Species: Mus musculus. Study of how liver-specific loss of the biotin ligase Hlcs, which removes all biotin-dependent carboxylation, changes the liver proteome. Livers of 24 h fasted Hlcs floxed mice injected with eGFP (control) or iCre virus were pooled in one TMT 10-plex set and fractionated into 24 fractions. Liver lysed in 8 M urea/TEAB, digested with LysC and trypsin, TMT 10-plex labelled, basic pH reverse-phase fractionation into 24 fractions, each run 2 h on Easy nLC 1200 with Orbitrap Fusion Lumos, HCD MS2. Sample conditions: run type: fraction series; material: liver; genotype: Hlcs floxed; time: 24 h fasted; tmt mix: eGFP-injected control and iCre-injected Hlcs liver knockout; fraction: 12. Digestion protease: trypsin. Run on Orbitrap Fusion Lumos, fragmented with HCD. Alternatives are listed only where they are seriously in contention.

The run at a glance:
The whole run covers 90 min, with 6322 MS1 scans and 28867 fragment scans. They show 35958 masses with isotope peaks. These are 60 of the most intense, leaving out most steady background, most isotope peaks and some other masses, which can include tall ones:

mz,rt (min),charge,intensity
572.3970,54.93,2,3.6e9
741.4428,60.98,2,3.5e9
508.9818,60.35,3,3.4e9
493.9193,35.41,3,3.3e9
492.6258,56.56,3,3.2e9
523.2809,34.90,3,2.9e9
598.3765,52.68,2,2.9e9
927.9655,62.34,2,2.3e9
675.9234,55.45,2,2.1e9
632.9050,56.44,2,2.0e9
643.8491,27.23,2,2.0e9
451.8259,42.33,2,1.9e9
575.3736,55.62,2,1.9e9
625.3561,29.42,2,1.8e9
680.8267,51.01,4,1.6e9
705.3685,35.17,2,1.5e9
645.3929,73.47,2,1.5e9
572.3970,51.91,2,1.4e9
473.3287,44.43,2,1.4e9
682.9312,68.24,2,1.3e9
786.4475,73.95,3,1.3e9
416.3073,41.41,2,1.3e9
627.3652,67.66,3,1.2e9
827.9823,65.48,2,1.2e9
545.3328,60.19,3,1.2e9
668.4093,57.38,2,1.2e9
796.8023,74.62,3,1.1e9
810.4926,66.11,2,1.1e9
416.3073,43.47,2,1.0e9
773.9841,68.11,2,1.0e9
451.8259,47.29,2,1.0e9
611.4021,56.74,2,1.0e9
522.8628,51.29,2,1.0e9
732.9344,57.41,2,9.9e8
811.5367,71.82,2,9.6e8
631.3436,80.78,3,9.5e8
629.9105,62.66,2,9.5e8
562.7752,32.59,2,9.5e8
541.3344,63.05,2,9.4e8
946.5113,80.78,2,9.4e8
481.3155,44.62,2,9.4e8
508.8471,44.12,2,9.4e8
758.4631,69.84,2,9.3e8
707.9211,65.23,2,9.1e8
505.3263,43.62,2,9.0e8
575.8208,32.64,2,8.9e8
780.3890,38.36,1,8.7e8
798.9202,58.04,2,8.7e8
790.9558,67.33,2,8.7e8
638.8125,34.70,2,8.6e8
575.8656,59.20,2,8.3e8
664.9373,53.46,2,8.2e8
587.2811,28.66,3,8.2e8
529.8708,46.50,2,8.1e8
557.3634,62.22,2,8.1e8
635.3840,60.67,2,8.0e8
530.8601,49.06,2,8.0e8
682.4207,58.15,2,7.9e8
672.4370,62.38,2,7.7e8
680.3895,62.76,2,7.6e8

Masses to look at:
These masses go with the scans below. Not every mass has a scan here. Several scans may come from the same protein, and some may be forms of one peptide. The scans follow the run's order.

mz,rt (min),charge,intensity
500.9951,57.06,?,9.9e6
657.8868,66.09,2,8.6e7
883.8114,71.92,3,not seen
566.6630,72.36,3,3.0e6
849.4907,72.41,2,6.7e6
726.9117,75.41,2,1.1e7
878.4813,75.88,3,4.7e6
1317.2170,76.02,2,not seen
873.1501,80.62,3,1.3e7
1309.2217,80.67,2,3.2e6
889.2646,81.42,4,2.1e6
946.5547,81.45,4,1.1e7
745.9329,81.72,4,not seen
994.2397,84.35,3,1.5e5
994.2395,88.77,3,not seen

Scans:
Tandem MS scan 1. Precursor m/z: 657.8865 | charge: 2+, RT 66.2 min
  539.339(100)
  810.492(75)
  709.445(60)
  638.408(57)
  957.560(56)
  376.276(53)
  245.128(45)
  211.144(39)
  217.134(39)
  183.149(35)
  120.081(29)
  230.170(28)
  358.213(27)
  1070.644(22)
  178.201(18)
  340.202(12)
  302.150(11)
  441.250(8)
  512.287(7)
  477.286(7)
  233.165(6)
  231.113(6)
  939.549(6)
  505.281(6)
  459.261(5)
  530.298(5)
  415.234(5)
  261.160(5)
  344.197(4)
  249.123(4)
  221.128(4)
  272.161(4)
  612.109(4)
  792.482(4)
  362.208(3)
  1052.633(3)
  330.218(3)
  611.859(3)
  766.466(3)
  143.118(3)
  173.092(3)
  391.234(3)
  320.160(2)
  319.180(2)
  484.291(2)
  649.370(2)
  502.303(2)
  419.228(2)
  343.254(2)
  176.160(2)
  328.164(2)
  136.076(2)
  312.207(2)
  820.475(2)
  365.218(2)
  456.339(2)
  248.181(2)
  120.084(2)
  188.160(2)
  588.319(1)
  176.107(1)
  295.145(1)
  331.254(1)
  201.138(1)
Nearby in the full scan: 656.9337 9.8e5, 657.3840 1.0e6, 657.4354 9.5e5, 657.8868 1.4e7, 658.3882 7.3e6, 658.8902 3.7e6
Ions assigned:
ion	m/z
y1 +K(tmt)	376.276
y2 +Y	539.339
y3 +V	638.408
y4 +A	709.445
y5 +T	810.492
y6 +F	957.560
y7 +L	1070.644
b2 +FP	245.128
b3 +L	358.213
b4 +F	505.281
y5-H2O	792.482
y6-H2O	939.549
y7-H2O	1052.633
b3-H2O	340.202
b5-H2O	588.319
a2	217.134
a3	330.218
a4	477.286
precursor-NH3^2	649.370
internal-TA	173.092
internal-PL-CO	183.149
internal-PL	211.144
internal-FT-CO	221.128
internal-FT-H2O	231.113
internal-LF-CO	233.165
internal-FT	249.123
internal-LF	261.160
internal-TAV	272.161
internal-FTA-H2O	302.150
internal-FTA	320.160
internal-LFT-H2O	344.197
internal-LFT	362.208
internal-FTAV	419.228
internal-PLFT	459.261
internal-PLFTA	530.298
immonium F	120.081
immonium Y	136.076
tag ion	230.170
Top candidate: FPLFTAVYK(tmt) - 99%
From: Glycerol-3-phosphate dehydrogenase [NAD(+)], cytoplasmic (Gpd1, P13707)

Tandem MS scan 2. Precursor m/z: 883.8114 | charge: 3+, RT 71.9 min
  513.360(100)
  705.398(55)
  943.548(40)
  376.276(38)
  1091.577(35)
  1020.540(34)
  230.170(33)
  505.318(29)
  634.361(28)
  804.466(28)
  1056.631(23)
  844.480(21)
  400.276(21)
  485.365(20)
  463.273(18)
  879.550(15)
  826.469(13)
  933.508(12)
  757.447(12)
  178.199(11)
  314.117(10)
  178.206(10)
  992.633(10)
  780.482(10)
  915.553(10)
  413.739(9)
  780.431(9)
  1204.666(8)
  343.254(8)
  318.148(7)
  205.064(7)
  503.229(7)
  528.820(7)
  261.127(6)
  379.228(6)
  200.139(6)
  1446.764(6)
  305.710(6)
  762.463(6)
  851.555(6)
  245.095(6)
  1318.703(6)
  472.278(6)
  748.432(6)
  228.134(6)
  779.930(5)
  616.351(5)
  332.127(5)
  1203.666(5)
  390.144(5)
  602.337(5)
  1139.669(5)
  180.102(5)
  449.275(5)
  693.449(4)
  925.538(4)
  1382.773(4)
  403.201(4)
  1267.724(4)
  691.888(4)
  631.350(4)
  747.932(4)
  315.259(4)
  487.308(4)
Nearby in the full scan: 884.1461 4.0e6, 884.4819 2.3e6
Ions assigned:
ion	m/z
y1 +K(tmt)	376.276
y2 +E	505.318
y3 +E	634.361
y4 +A	705.398
y5 +V	804.466
y6 +E	933.508
y7 +S	1020.540
y8 +A	1091.577
y9 +I	1204.666
y10 +N	1318.703
y12 +GA	1446.764
b1 +(tmt)-L	343.254
b2 +G	400.276
b3 +I	513.360
b5 +PM(ox)	757.447
b6 +S	844.480
b7 +V	943.548
b8 +L	1056.631
b9 +M(ox)	1203.666
y2-H2O	487.308
y3-H2O	616.351
b5-CH4SO	693.449
b6-CH4SO	780.482
b6-H2O	826.469
b7-CH4SO	879.550
b7-H2O	925.538
b8-CH4SO	992.633
b9-CH4SO	1139.669
b11-CH4SO	1267.724
a1	315.259
a3	485.365
a7	915.553
internal-NI-CO	200.139
internal-M(ox)G	205.064
internal-NI	228.134
internal-PM(ox)	245.095
internal-LM(ox)	261.127
internal-PM(ox)S-H2O	314.117
internal-LM(ox)G	318.148
internal-PM(ox)S	332.127
internal-M(ox)GAN	390.144
tag ion	230.170
Top candidate: (tmt)-LGIPM(ox)SVLM(ox)GANIASEVAEEK(tmt) - 99%
From: Glycerol-3-phosphate dehydrogenase [NAD(+)], cytoplasmic (Gpd1, P13707)

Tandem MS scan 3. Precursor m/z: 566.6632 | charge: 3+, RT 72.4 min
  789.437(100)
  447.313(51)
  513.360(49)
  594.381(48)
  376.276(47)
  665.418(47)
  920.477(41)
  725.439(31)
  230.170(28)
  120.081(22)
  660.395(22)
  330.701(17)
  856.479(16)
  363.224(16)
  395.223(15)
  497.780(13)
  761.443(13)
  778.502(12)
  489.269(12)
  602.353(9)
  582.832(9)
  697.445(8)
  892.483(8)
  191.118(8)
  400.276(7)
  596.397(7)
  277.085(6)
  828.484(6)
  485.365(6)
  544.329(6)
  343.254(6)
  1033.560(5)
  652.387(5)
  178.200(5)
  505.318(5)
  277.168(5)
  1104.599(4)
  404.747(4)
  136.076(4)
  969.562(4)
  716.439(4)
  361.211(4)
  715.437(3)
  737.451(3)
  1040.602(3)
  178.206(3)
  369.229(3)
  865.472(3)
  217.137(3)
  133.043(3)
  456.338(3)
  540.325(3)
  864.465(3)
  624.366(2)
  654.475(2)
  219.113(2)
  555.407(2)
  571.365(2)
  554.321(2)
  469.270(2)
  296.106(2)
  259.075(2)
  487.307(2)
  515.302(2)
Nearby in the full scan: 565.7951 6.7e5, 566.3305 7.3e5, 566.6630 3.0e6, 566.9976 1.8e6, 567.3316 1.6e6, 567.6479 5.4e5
Ions assigned:
ion	m/z
y1 +K(tmt)	376.276
y2 +A	447.313
y3 +F	594.381
y4 +A	665.418
y5 +I	778.502
b1 +(tmt)-L	343.254
b2 +G	400.276
b3 +L	513.360
b4 +M(ox)	660.395
b5 +E	789.437
b6 +M	920.477
b7 +I	1033.560
b8 +A	1104.599
b4-CH4SO	596.397
b5-CH4SO	725.439
b6-CH4SO	856.479
b7-CH4SO	969.562
b8-CH4SO	1040.602
a3	485.365
a5	761.443
a6	892.483
internal-AF-CO	191.118
internal-AF	219.113
internal-M(ox)E-H2O	259.075
internal-M(ox)E	277.085
immonium F	120.081
tag ion	230.170
Top candidate: (tmt)-LGLM(ox)EMIAFAK(tmt) - 99%
From: Glycerol-3-phosphate dehydrogenase [NAD(+)], cytoplasmic (Gpd1, P13707) (or a close relative)

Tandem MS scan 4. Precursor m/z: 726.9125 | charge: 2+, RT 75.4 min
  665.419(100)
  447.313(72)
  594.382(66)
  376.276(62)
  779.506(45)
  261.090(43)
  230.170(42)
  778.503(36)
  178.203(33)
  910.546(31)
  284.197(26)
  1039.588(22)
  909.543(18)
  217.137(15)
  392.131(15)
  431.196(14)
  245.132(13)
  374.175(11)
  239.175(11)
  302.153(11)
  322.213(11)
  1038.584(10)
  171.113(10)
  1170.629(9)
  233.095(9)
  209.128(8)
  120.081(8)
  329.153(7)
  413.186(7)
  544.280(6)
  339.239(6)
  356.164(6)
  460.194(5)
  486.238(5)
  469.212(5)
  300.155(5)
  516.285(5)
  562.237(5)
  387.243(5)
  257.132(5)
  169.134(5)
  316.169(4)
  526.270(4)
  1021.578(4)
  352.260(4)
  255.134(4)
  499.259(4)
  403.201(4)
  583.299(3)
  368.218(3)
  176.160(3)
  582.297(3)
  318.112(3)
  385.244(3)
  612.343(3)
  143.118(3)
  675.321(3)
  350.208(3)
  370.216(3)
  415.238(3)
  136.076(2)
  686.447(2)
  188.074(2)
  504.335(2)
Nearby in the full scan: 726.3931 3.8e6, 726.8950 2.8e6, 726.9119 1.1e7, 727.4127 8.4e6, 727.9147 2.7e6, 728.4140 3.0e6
Compared with scan 3, this peptide measures about 245.16 Da lighter. The peaks in common include scan 3's y1, y2, y3, y4 and y5. Shifted by that mass: scan 3's b4 to 415.238, b5 to 544.280, b6 to 675.321.
Ions assigned:
ion	m/z
y1 +K(tmt)	376.276
y2 +A	447.313
y3 +F	594.382
y4 +A	665.419
y5 +I	778.503
y6 +M	909.543
y7 +E	1038.584
b2 +LG	171.113
b3 +L	284.197
b4 +M	415.238
b5 +E	544.280
b6 +M	675.321
b5-H2O	526.270
a2	143.118
a4	387.243
a5	516.285
internal-LM-CO	217.137
internal-ME-CO	233.095
internal-LM	245.132
internal-ME	261.090
internal-GLM	302.153
internal-MIA	316.169
internal-LME-H2O	356.164
internal-LME	374.175
internal-MEM	392.131
internal-GLME	431.196
immonium F	120.081
tag ion	230.170
Top candidate: LGLMEMIAFAK(tmt) - 99%
From: Glycerol-3-phosphate dehydrogenase [NAD(+)], cytoplasmic (Gpd1, P13707) (or a close relative)

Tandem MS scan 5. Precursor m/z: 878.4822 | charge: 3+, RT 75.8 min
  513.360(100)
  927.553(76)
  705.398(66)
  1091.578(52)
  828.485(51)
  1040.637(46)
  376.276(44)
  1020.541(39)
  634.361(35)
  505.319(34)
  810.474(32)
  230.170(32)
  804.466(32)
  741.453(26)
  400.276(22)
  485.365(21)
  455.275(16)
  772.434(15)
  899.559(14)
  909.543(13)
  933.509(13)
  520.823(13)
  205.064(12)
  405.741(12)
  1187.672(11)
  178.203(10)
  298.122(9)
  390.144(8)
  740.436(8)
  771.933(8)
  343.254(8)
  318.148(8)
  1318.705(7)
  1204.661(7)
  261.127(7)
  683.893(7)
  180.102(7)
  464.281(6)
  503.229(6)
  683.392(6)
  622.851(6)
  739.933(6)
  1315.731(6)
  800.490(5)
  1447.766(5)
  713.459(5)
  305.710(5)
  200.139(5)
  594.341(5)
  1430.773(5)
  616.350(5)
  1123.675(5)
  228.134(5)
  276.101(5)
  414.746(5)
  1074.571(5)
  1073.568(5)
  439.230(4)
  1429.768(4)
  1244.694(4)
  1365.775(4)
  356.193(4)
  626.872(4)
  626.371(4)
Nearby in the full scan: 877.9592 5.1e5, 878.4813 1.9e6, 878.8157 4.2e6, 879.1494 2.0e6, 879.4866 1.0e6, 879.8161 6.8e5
Relative to scan 2, this peptide measures about 15.99 Da lighter. Recurring here: that scan's y3, y4, y5, y6, y7, y8, y9 and y10. Moved by the same mass: that scan's b5 to 741.453, b6 to 828.485, b7 to 927.553, b8 to 1040.637, b9 to 1187.672.
Ions assigned:
ion	m/z
y1 +K(tmt)	376.276
y2 +E	505.319
y3 +E	634.361
y4 +A	705.398
y5 +V	804.466
y6 +E	933.509
y7 +S	1020.541
y8 +A	1091.578
y9 +I	1204.661
y10 +N	1318.705
b1 +(tmt)-L	343.254
b2 +G	400.276
b3 +I	513.360
b5 +PM	741.453
b6 +S	828.485
b7 +V	927.553
b8 +L	1040.637
b9 +M(ox)	1187.672
b10 +G	1244.694
b11 +A	1315.731
b12 +N	1429.768
y3-H2O	616.350
y8-H2O	1073.568
b6-H2O	810.474
b7-H2O	909.543
b9-CH4SO	1123.675
b12-CH4SO	1365.775
a3	485.365
a5	713.459
a6	800.490
a7	899.559
internal-NI-CO	200.139
internal-M(ox)G	205.064
internal-NI	228.134
internal-LM(ox)	261.127
internal-M(ox)GA	276.101
internal-MSV	318.148
internal-GANI	356.193
internal-M(ox)GAN	390.144
tag ion	230.170
y8-H2O isotope	1074.571
b12 isotope	1430.773
Top candidate: (tmt)-LGIPMSVLM(ox)GANIASEVAEEK(tmt) - 99%
From: Glycerol-3-phosphate dehydrogenase [NAD(+)], cytoplasmic (Gpd1, P13707)

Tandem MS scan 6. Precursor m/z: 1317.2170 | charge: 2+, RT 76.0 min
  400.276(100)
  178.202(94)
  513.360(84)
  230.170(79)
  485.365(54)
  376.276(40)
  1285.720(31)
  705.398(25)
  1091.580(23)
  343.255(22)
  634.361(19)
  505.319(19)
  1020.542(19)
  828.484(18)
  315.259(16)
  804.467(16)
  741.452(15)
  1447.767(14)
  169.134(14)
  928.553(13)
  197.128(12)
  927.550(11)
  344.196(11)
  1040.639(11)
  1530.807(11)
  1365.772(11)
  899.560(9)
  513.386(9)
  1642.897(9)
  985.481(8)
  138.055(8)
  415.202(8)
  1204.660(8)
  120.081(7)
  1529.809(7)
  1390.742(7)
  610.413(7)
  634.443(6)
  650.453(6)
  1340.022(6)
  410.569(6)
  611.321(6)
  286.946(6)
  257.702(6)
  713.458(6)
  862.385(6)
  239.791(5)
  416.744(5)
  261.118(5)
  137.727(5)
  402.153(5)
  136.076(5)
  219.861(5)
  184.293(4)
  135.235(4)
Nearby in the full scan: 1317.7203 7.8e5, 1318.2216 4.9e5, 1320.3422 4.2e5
Same neutral mass as scan 5, at another charge and at about the same time. Recurring here: that scan's y1, y2, y3, y4, y5, y7, y8 and y9.
Ions assigned:
ion	m/z
y1 +K(tmt)	376.276
y2 +E	505.319
y3 +E	634.361
y4 +A	705.398
y5 +V	804.467
y7 +SE	1020.542
y8 +A	1091.580
y9 +I	1204.660
b1 +(tmt)-L	343.255
b2 +G	400.276
b3 +I	513.360
b4 +P	610.413
b5 +M	741.452
b6 +S	828.484
b7 +V	927.550
b8 +L	1040.639
y13-CH4SO	1529.809
b12-CH4SO	1365.772
a1	315.259
a3	485.365
a5	713.458
a7	899.560
internal-PMSV	415.202
tag ion	230.170
b7 isotope	928.553
y13-CH4SO isotope	1530.807
Top candidate: (tmt)-LGIPMSVLM(ox)GANIASEVAEEK(tmt) - 99%
From: Glycerol-3-phosphate dehydrogenase [NAD(+)], cytoplasmic (Gpd1, P13707)

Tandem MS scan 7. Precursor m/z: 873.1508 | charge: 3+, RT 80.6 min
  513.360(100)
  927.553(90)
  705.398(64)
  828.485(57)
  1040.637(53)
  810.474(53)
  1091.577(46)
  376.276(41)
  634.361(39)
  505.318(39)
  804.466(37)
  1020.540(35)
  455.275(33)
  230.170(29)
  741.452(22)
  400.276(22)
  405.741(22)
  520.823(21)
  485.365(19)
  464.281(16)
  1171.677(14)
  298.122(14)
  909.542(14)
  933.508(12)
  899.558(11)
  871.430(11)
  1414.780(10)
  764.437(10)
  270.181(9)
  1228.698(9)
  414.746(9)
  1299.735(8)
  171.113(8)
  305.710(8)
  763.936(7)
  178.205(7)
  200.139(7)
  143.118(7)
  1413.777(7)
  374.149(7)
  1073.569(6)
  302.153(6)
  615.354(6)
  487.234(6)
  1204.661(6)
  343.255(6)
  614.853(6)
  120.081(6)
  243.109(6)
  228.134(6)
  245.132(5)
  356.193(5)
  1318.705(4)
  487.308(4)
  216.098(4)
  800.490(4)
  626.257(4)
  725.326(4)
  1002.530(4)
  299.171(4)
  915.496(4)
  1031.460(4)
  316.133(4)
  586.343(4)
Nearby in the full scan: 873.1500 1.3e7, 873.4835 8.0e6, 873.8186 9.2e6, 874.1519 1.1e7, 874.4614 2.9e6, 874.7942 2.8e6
Compared with scan 6, this peptide measures about 15.99 Da lighter. Recurring here: scan 6's y1, y2, y3, y4, y5, y7, y8 and y9.
Ions assigned:
ion	m/z
y1 +K(tmt)	376.276
y2 +E	505.318
y3 +E	634.361
y4 +A	705.398
y5 +V	804.466
y6 +E	933.508
y7 +S	1020.540
y8 +A	1091.577
y9 +I	1204.661
y10 +N	1318.705
b1 +(tmt)-L	343.255
b2 +G	400.276
b3 +I	513.360
b5 +PM	741.452
b6 +S	828.485
b7 +V	927.553
b8 +L	1040.637
b9 +M	1171.677
b10 +G	1228.698
b11 +A	1299.735
b12 +N	1413.777
y2-H2O	487.308
y6-H2O	915.496
y7-H2O	1002.530
y8-H2O	1073.569
b6-H2O	810.474
b7-H2O	909.542
a3	485.365
a6	800.490
a7	899.558
internal-GI-CO	143.118
internal-GI	171.113
internal-NI-CO	200.139
internal-NI	228.134
internal-GAN	243.109
internal-LM	245.132
internal-PMS-H2O	298.122
internal-ANI	299.171
internal-LMG	302.153
internal-PMS	316.133
internal-GANI	356.193
internal-MGAN	374.149
tag ion	230.170
b12 isotope	1414.780
Top candidate: (tmt)-LGIPMSVLMGANIASEVAEEK(tmt) - 99%
From: Glycerol-3-phosphate dehydrogenase [NAD(+)], cytoplasmic (Gpd1, P13707)

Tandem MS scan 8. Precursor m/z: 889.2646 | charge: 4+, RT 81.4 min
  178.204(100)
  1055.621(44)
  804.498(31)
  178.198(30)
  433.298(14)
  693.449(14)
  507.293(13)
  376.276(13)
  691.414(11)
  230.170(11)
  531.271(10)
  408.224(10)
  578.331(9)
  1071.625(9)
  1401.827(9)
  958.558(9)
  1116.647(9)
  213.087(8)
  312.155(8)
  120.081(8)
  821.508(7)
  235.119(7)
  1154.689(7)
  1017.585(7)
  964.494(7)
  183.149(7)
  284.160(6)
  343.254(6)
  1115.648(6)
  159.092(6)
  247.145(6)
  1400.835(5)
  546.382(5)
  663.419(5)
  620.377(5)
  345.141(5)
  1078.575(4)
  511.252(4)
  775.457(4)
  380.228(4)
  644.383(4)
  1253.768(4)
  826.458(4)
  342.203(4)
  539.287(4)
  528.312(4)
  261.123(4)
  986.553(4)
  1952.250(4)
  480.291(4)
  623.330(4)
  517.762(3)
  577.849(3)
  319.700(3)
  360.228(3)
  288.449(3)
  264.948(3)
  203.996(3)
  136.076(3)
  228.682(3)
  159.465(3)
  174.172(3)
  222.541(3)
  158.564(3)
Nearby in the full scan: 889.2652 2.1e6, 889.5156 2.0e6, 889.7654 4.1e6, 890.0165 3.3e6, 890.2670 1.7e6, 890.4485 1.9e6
Ions assigned:
ion	m/z
y1 +K(tmt)	376.276
y2 +G	433.298
y3 +I	546.382
y4 +F	693.449
y5 +Q	821.508
y7 +PH	1055.621
y7^2	528.312
y8 +V	1154.689
y8^2	577.849
y9 +V	1253.768
y10 +F	1400.835
b6	620.377
b7 +A	691.414
b8 +I	804.498
b11 +PDV	1115.648
a2	183.149
a7	663.419
internal-PDV	312.155
internal-DIL	342.203
internal-TGAD	345.141
internal-LVF	360.228
internal-PPNV	408.224
internal-PPNVV	507.293
internal-PPNVVA	578.331
internal-PHQFI	623.330
immonium F	120.081
tag ion	230.170
Top candidate: LPPNVVAIPDVVQAATGADILVFVVPHQFIGK(tmt) - 90%
From: Glycerol-3-phosphate dehydrogenase [NAD(+)], cytoplasmic (Gpd1, P13707)

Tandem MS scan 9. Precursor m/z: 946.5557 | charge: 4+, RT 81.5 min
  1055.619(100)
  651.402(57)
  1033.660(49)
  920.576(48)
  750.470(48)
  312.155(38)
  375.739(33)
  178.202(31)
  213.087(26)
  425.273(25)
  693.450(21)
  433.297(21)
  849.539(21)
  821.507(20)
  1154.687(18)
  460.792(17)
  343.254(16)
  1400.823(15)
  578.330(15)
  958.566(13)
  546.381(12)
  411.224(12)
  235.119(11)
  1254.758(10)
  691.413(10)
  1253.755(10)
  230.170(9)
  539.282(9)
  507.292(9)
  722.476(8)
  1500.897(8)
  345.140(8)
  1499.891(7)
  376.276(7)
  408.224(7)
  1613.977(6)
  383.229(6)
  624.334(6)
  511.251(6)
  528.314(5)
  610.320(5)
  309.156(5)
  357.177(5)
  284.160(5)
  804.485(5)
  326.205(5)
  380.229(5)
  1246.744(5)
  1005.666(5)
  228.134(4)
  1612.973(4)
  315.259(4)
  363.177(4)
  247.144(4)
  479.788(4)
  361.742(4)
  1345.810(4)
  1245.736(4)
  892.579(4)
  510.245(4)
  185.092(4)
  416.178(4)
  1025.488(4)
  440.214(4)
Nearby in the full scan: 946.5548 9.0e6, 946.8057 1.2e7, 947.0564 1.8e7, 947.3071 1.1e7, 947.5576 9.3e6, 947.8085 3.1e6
Relative to scan 8, the neutral mass is about 229.16 Da heavier. Shared peaks include scan 8's y3, y4, y5, y7, y7^2, y8, y9 and y10. Shifted by that mass: scan 8's b6 to 849.539, b7 to 920.576, b8 to 1033.660.
Ions assigned:
ion	m/z
y1 +K(tmt)	376.276
y2 +G	433.297
y3 +I	546.381
y4 +F	693.450
y5 +Q	821.507
y6 +H	958.566
y6^2	479.788
y7 +P	1055.619
y7^2	528.314
y8 +V	1154.687
y9 +V	1253.755
y10 +F	1400.823
y11 +V	1499.891
y12 +L	1612.973
b1 +(tmt)-L	343.254
b4 +PPN	651.402
b5 +V	750.470
b6 +V	849.539
b7 +A	920.576
b8 +I	1033.660
b10 +PD	1245.736
y5-NH3	804.485
a1	315.259
a5	722.476
a7	892.579
a8	1005.666
internal-PD-CO	185.092
internal-PD	213.087
internal-VQ	228.134
internal-PH	235.119
internal-VF	247.144
internal-PPN	309.156
internal-PDV	312.155
internal-TGAD	345.140
internal-GADI	357.177
internal-PHQ	363.177
internal-PPNV	408.224
internal-PDVV	411.224
internal-PPNVV	507.292
internal-PHQF	510.245
internal-PDVVQ	539.282
internal-PPNVVA	578.330
internal-PDVVQA	610.320
tag ion	230.170
b10 isotope	1246.744
y9 isotope	1254.758
y11 isotope	1500.897
y12 isotope	1613.977
Top candidate: (tmt)-LPPNVVAIPDVVQAATGADILVFVVPHQFIGK(tmt) - 99%
From: Glycerol-3-phosphate dehydrogenase [NAD(+)], cytoplasmic (Gpd1, P13707)

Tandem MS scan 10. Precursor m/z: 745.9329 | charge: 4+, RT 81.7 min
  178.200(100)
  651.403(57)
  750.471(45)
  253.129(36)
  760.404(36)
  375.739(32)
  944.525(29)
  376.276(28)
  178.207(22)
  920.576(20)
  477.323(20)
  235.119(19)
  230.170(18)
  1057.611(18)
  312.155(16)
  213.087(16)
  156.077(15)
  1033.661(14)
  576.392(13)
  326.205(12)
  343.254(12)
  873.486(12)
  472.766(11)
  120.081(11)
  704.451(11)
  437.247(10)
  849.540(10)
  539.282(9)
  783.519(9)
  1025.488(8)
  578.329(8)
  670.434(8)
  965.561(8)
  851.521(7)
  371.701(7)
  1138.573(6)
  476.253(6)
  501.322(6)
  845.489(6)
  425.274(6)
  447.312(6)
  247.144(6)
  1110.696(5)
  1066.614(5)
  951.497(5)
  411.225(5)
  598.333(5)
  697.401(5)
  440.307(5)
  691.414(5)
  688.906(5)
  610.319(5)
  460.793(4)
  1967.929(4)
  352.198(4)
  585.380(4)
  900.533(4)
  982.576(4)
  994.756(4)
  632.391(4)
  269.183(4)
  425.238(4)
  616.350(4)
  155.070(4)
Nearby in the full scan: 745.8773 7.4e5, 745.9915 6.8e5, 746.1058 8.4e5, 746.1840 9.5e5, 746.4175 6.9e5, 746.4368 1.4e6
Relative to scan 9, the neutral mass is about 802.49 Da lighter. Shared peaks include scan 9's b1, b4, b5, b6, b7 and b8. Shifted by that mass: scan 9's y6 to 156.077 (y1 here), y7 to 253.129 (y2 here), y8 to 352.198 (y3 here), y10 to 598.333 (y5 here), y11 to 697.401 (y6 here).
Ions assigned:
ion	m/z
y1 +H	156.077
y2 +P	253.129
y3 +V	352.198
y5 +FV	598.333
y6 +V	697.401
b1 +(tmt)-L	343.254
b2 +P	440.307
b4 +PN	651.403
b5 +V	750.471
b6 +V	849.540
b7 +A	920.576
b8 +I	1033.661
y2-H2O	235.119
internal-PDV	312.155
internal-PDVV	411.225
internal-IPDV	425.238
internal-PDVVQ	539.282
internal-PPNVVA	578.329
internal-PDVVQA	610.319
immonium F	120.081
tag ion	230.170
Top candidate: (tmt)-LPPNVVAIPDVVQAATGADILVFVVPH - 90%
From: Glycerol-3-phosphate dehydrogenase [NAD(+)], cytoplasmic (Gpd1, P13707)

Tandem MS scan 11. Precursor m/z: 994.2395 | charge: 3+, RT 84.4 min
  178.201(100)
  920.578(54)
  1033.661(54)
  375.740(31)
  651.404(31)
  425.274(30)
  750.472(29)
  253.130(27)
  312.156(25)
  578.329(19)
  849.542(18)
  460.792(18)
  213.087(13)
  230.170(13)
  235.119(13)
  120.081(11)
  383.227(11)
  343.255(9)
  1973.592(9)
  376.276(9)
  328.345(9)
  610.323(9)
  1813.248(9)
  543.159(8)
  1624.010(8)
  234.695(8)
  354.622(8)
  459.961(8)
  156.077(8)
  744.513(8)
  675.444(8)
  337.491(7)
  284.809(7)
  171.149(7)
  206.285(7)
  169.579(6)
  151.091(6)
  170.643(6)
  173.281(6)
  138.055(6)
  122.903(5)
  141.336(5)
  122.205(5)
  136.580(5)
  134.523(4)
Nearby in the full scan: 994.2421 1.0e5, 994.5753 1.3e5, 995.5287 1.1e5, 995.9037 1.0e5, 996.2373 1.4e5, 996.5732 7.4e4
The same neutral mass as scan 10, at another charge, but 3 min later. Recurring here: scan 10's b1, b4, b5, b6, b7, b8, y1 and y2.
Ions assigned:
ion	m/z
y1 +H	156.077
y2 +P	253.130
b1 +(tmt)-L	343.255
b4 +PPN	651.404
b5 +V	750.472
b6 +V	849.542
b7 +A	920.578
b8 +I	1033.661
y2-H2O	235.119
internal-PDV	312.156
internal-PPNVVA	578.329
internal-PDVVQA	610.323
immonium F	120.081
tag ion	230.170
Top candidate: (tmt)-LPPNVVAIPDVVQAATGADILVFVVPH - 90%
From: Glycerol-3-phosphate dehydrogenase [NAD(+)], cytoplasmic (Gpd1, P13707)

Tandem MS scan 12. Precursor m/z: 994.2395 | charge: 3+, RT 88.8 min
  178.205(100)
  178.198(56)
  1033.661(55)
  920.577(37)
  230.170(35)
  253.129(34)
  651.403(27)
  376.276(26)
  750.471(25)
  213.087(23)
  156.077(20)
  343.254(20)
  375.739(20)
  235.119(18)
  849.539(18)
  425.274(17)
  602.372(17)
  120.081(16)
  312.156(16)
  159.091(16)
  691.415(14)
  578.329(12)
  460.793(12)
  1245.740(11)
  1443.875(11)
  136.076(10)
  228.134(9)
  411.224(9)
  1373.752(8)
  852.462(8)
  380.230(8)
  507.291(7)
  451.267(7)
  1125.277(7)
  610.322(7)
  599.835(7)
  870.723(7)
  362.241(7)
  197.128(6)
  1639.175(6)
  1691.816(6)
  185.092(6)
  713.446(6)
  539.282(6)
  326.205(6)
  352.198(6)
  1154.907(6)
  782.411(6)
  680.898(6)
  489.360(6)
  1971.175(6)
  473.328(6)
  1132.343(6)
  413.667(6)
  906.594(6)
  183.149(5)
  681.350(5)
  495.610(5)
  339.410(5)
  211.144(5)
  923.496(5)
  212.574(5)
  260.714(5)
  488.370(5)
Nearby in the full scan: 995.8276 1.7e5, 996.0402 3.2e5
The same precursor as scan 11, but 4 min later. Shared peaks include that scan's b1, b4, b5, b6, b7, b8, y1 and y2.
Ions assigned:
ion	m/z
y1 +H	156.077
y2 +P	253.129
y3 +V	352.198
y4 +V	451.267
b1 +(tmt)-L	343.254
b4 +PPN	651.403
b5 +V	750.471
b6 +V	849.539
b7 +A	920.577
b8 +I	1033.661
b10 +PD	1245.740
b12 +VV	1443.875
y2-H2O	235.119
internal-PDV	312.156
internal-PDVV	411.224
internal-PPNVV	507.291
internal-PDVVQ	539.282
internal-PPNVVA	578.329
internal-PDVVQA	610.322
immonium F	120.081
tag ion	230.170
Top candidate: (tmt)-LPPNVVAIPDVVQAATGADILVFVVPH - 90%
From: Glycerol-3-phosphate dehydrogenase [NAD(+)], cytoplasmic (Gpd1, P13707)

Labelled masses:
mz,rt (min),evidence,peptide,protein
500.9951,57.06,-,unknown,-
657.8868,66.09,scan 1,FPLFTAVYK(tmt),Gpd1
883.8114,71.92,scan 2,(tmt)-LGIPM(ox)SVLM(ox)GANIASEVAEEK(tmt),Gpd1
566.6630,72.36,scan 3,(tmt)-LGLM(ox)EMIAFAK(tmt),Gpd1 (or a close relative)
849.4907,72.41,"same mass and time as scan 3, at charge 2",(tmt)-LGLM(ox)EMIAFAK(tmt),Gpd1 (or a close relative)
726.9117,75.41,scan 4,LGLMEMIAFAK(tmt),Gpd1 (or a close relative)
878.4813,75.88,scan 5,(tmt)-LGIPMSVLM(ox)GANIASEVAEEK(tmt),Gpd1
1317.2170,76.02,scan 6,(tmt)-LGIPMSVLM(ox)GANIASEVAEEK(tmt),Gpd1
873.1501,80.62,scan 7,(tmt)-LGIPMSVLMGANIASEVAEEK(tmt),Gpd1
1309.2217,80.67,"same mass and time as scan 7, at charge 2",(tmt)-LGIPMSVLMGANIASEVAEEK(tmt),Gpd1
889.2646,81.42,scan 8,LPPNVVAIPDVVQAATGADILVFVVPHQFIGK(tmt),Gpd1
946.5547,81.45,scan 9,(tmt)-LPPNVVAIPDVVQAATGADILVFVVPHQFIGK(tmt),Gpd1
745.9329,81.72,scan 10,(tmt)-LPPNVVAIPDVVQAATGADILVFVVPH,Gpd1
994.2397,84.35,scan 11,(tmt)-LPPNVVAIPDVVQAATGADILVFVVPH,Gpd1
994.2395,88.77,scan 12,(tmt)-LPPNVVAIPDVVQAATGADILVFVVPH,Gpd1

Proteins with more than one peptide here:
- Scans 1, 2, 3, 4, 5, 6, 7, 8, 9, 10, 11 and 12: 5 peptides of Glycerol-3-phosphate dehydrogenase [NAD(+)], cytoplasmic (Gpd1, P13707). These scans cover residues 69-100, 140-160, 230-240 and 319-327 of its 349 residues. 1 of the peptides could also come from a close relative.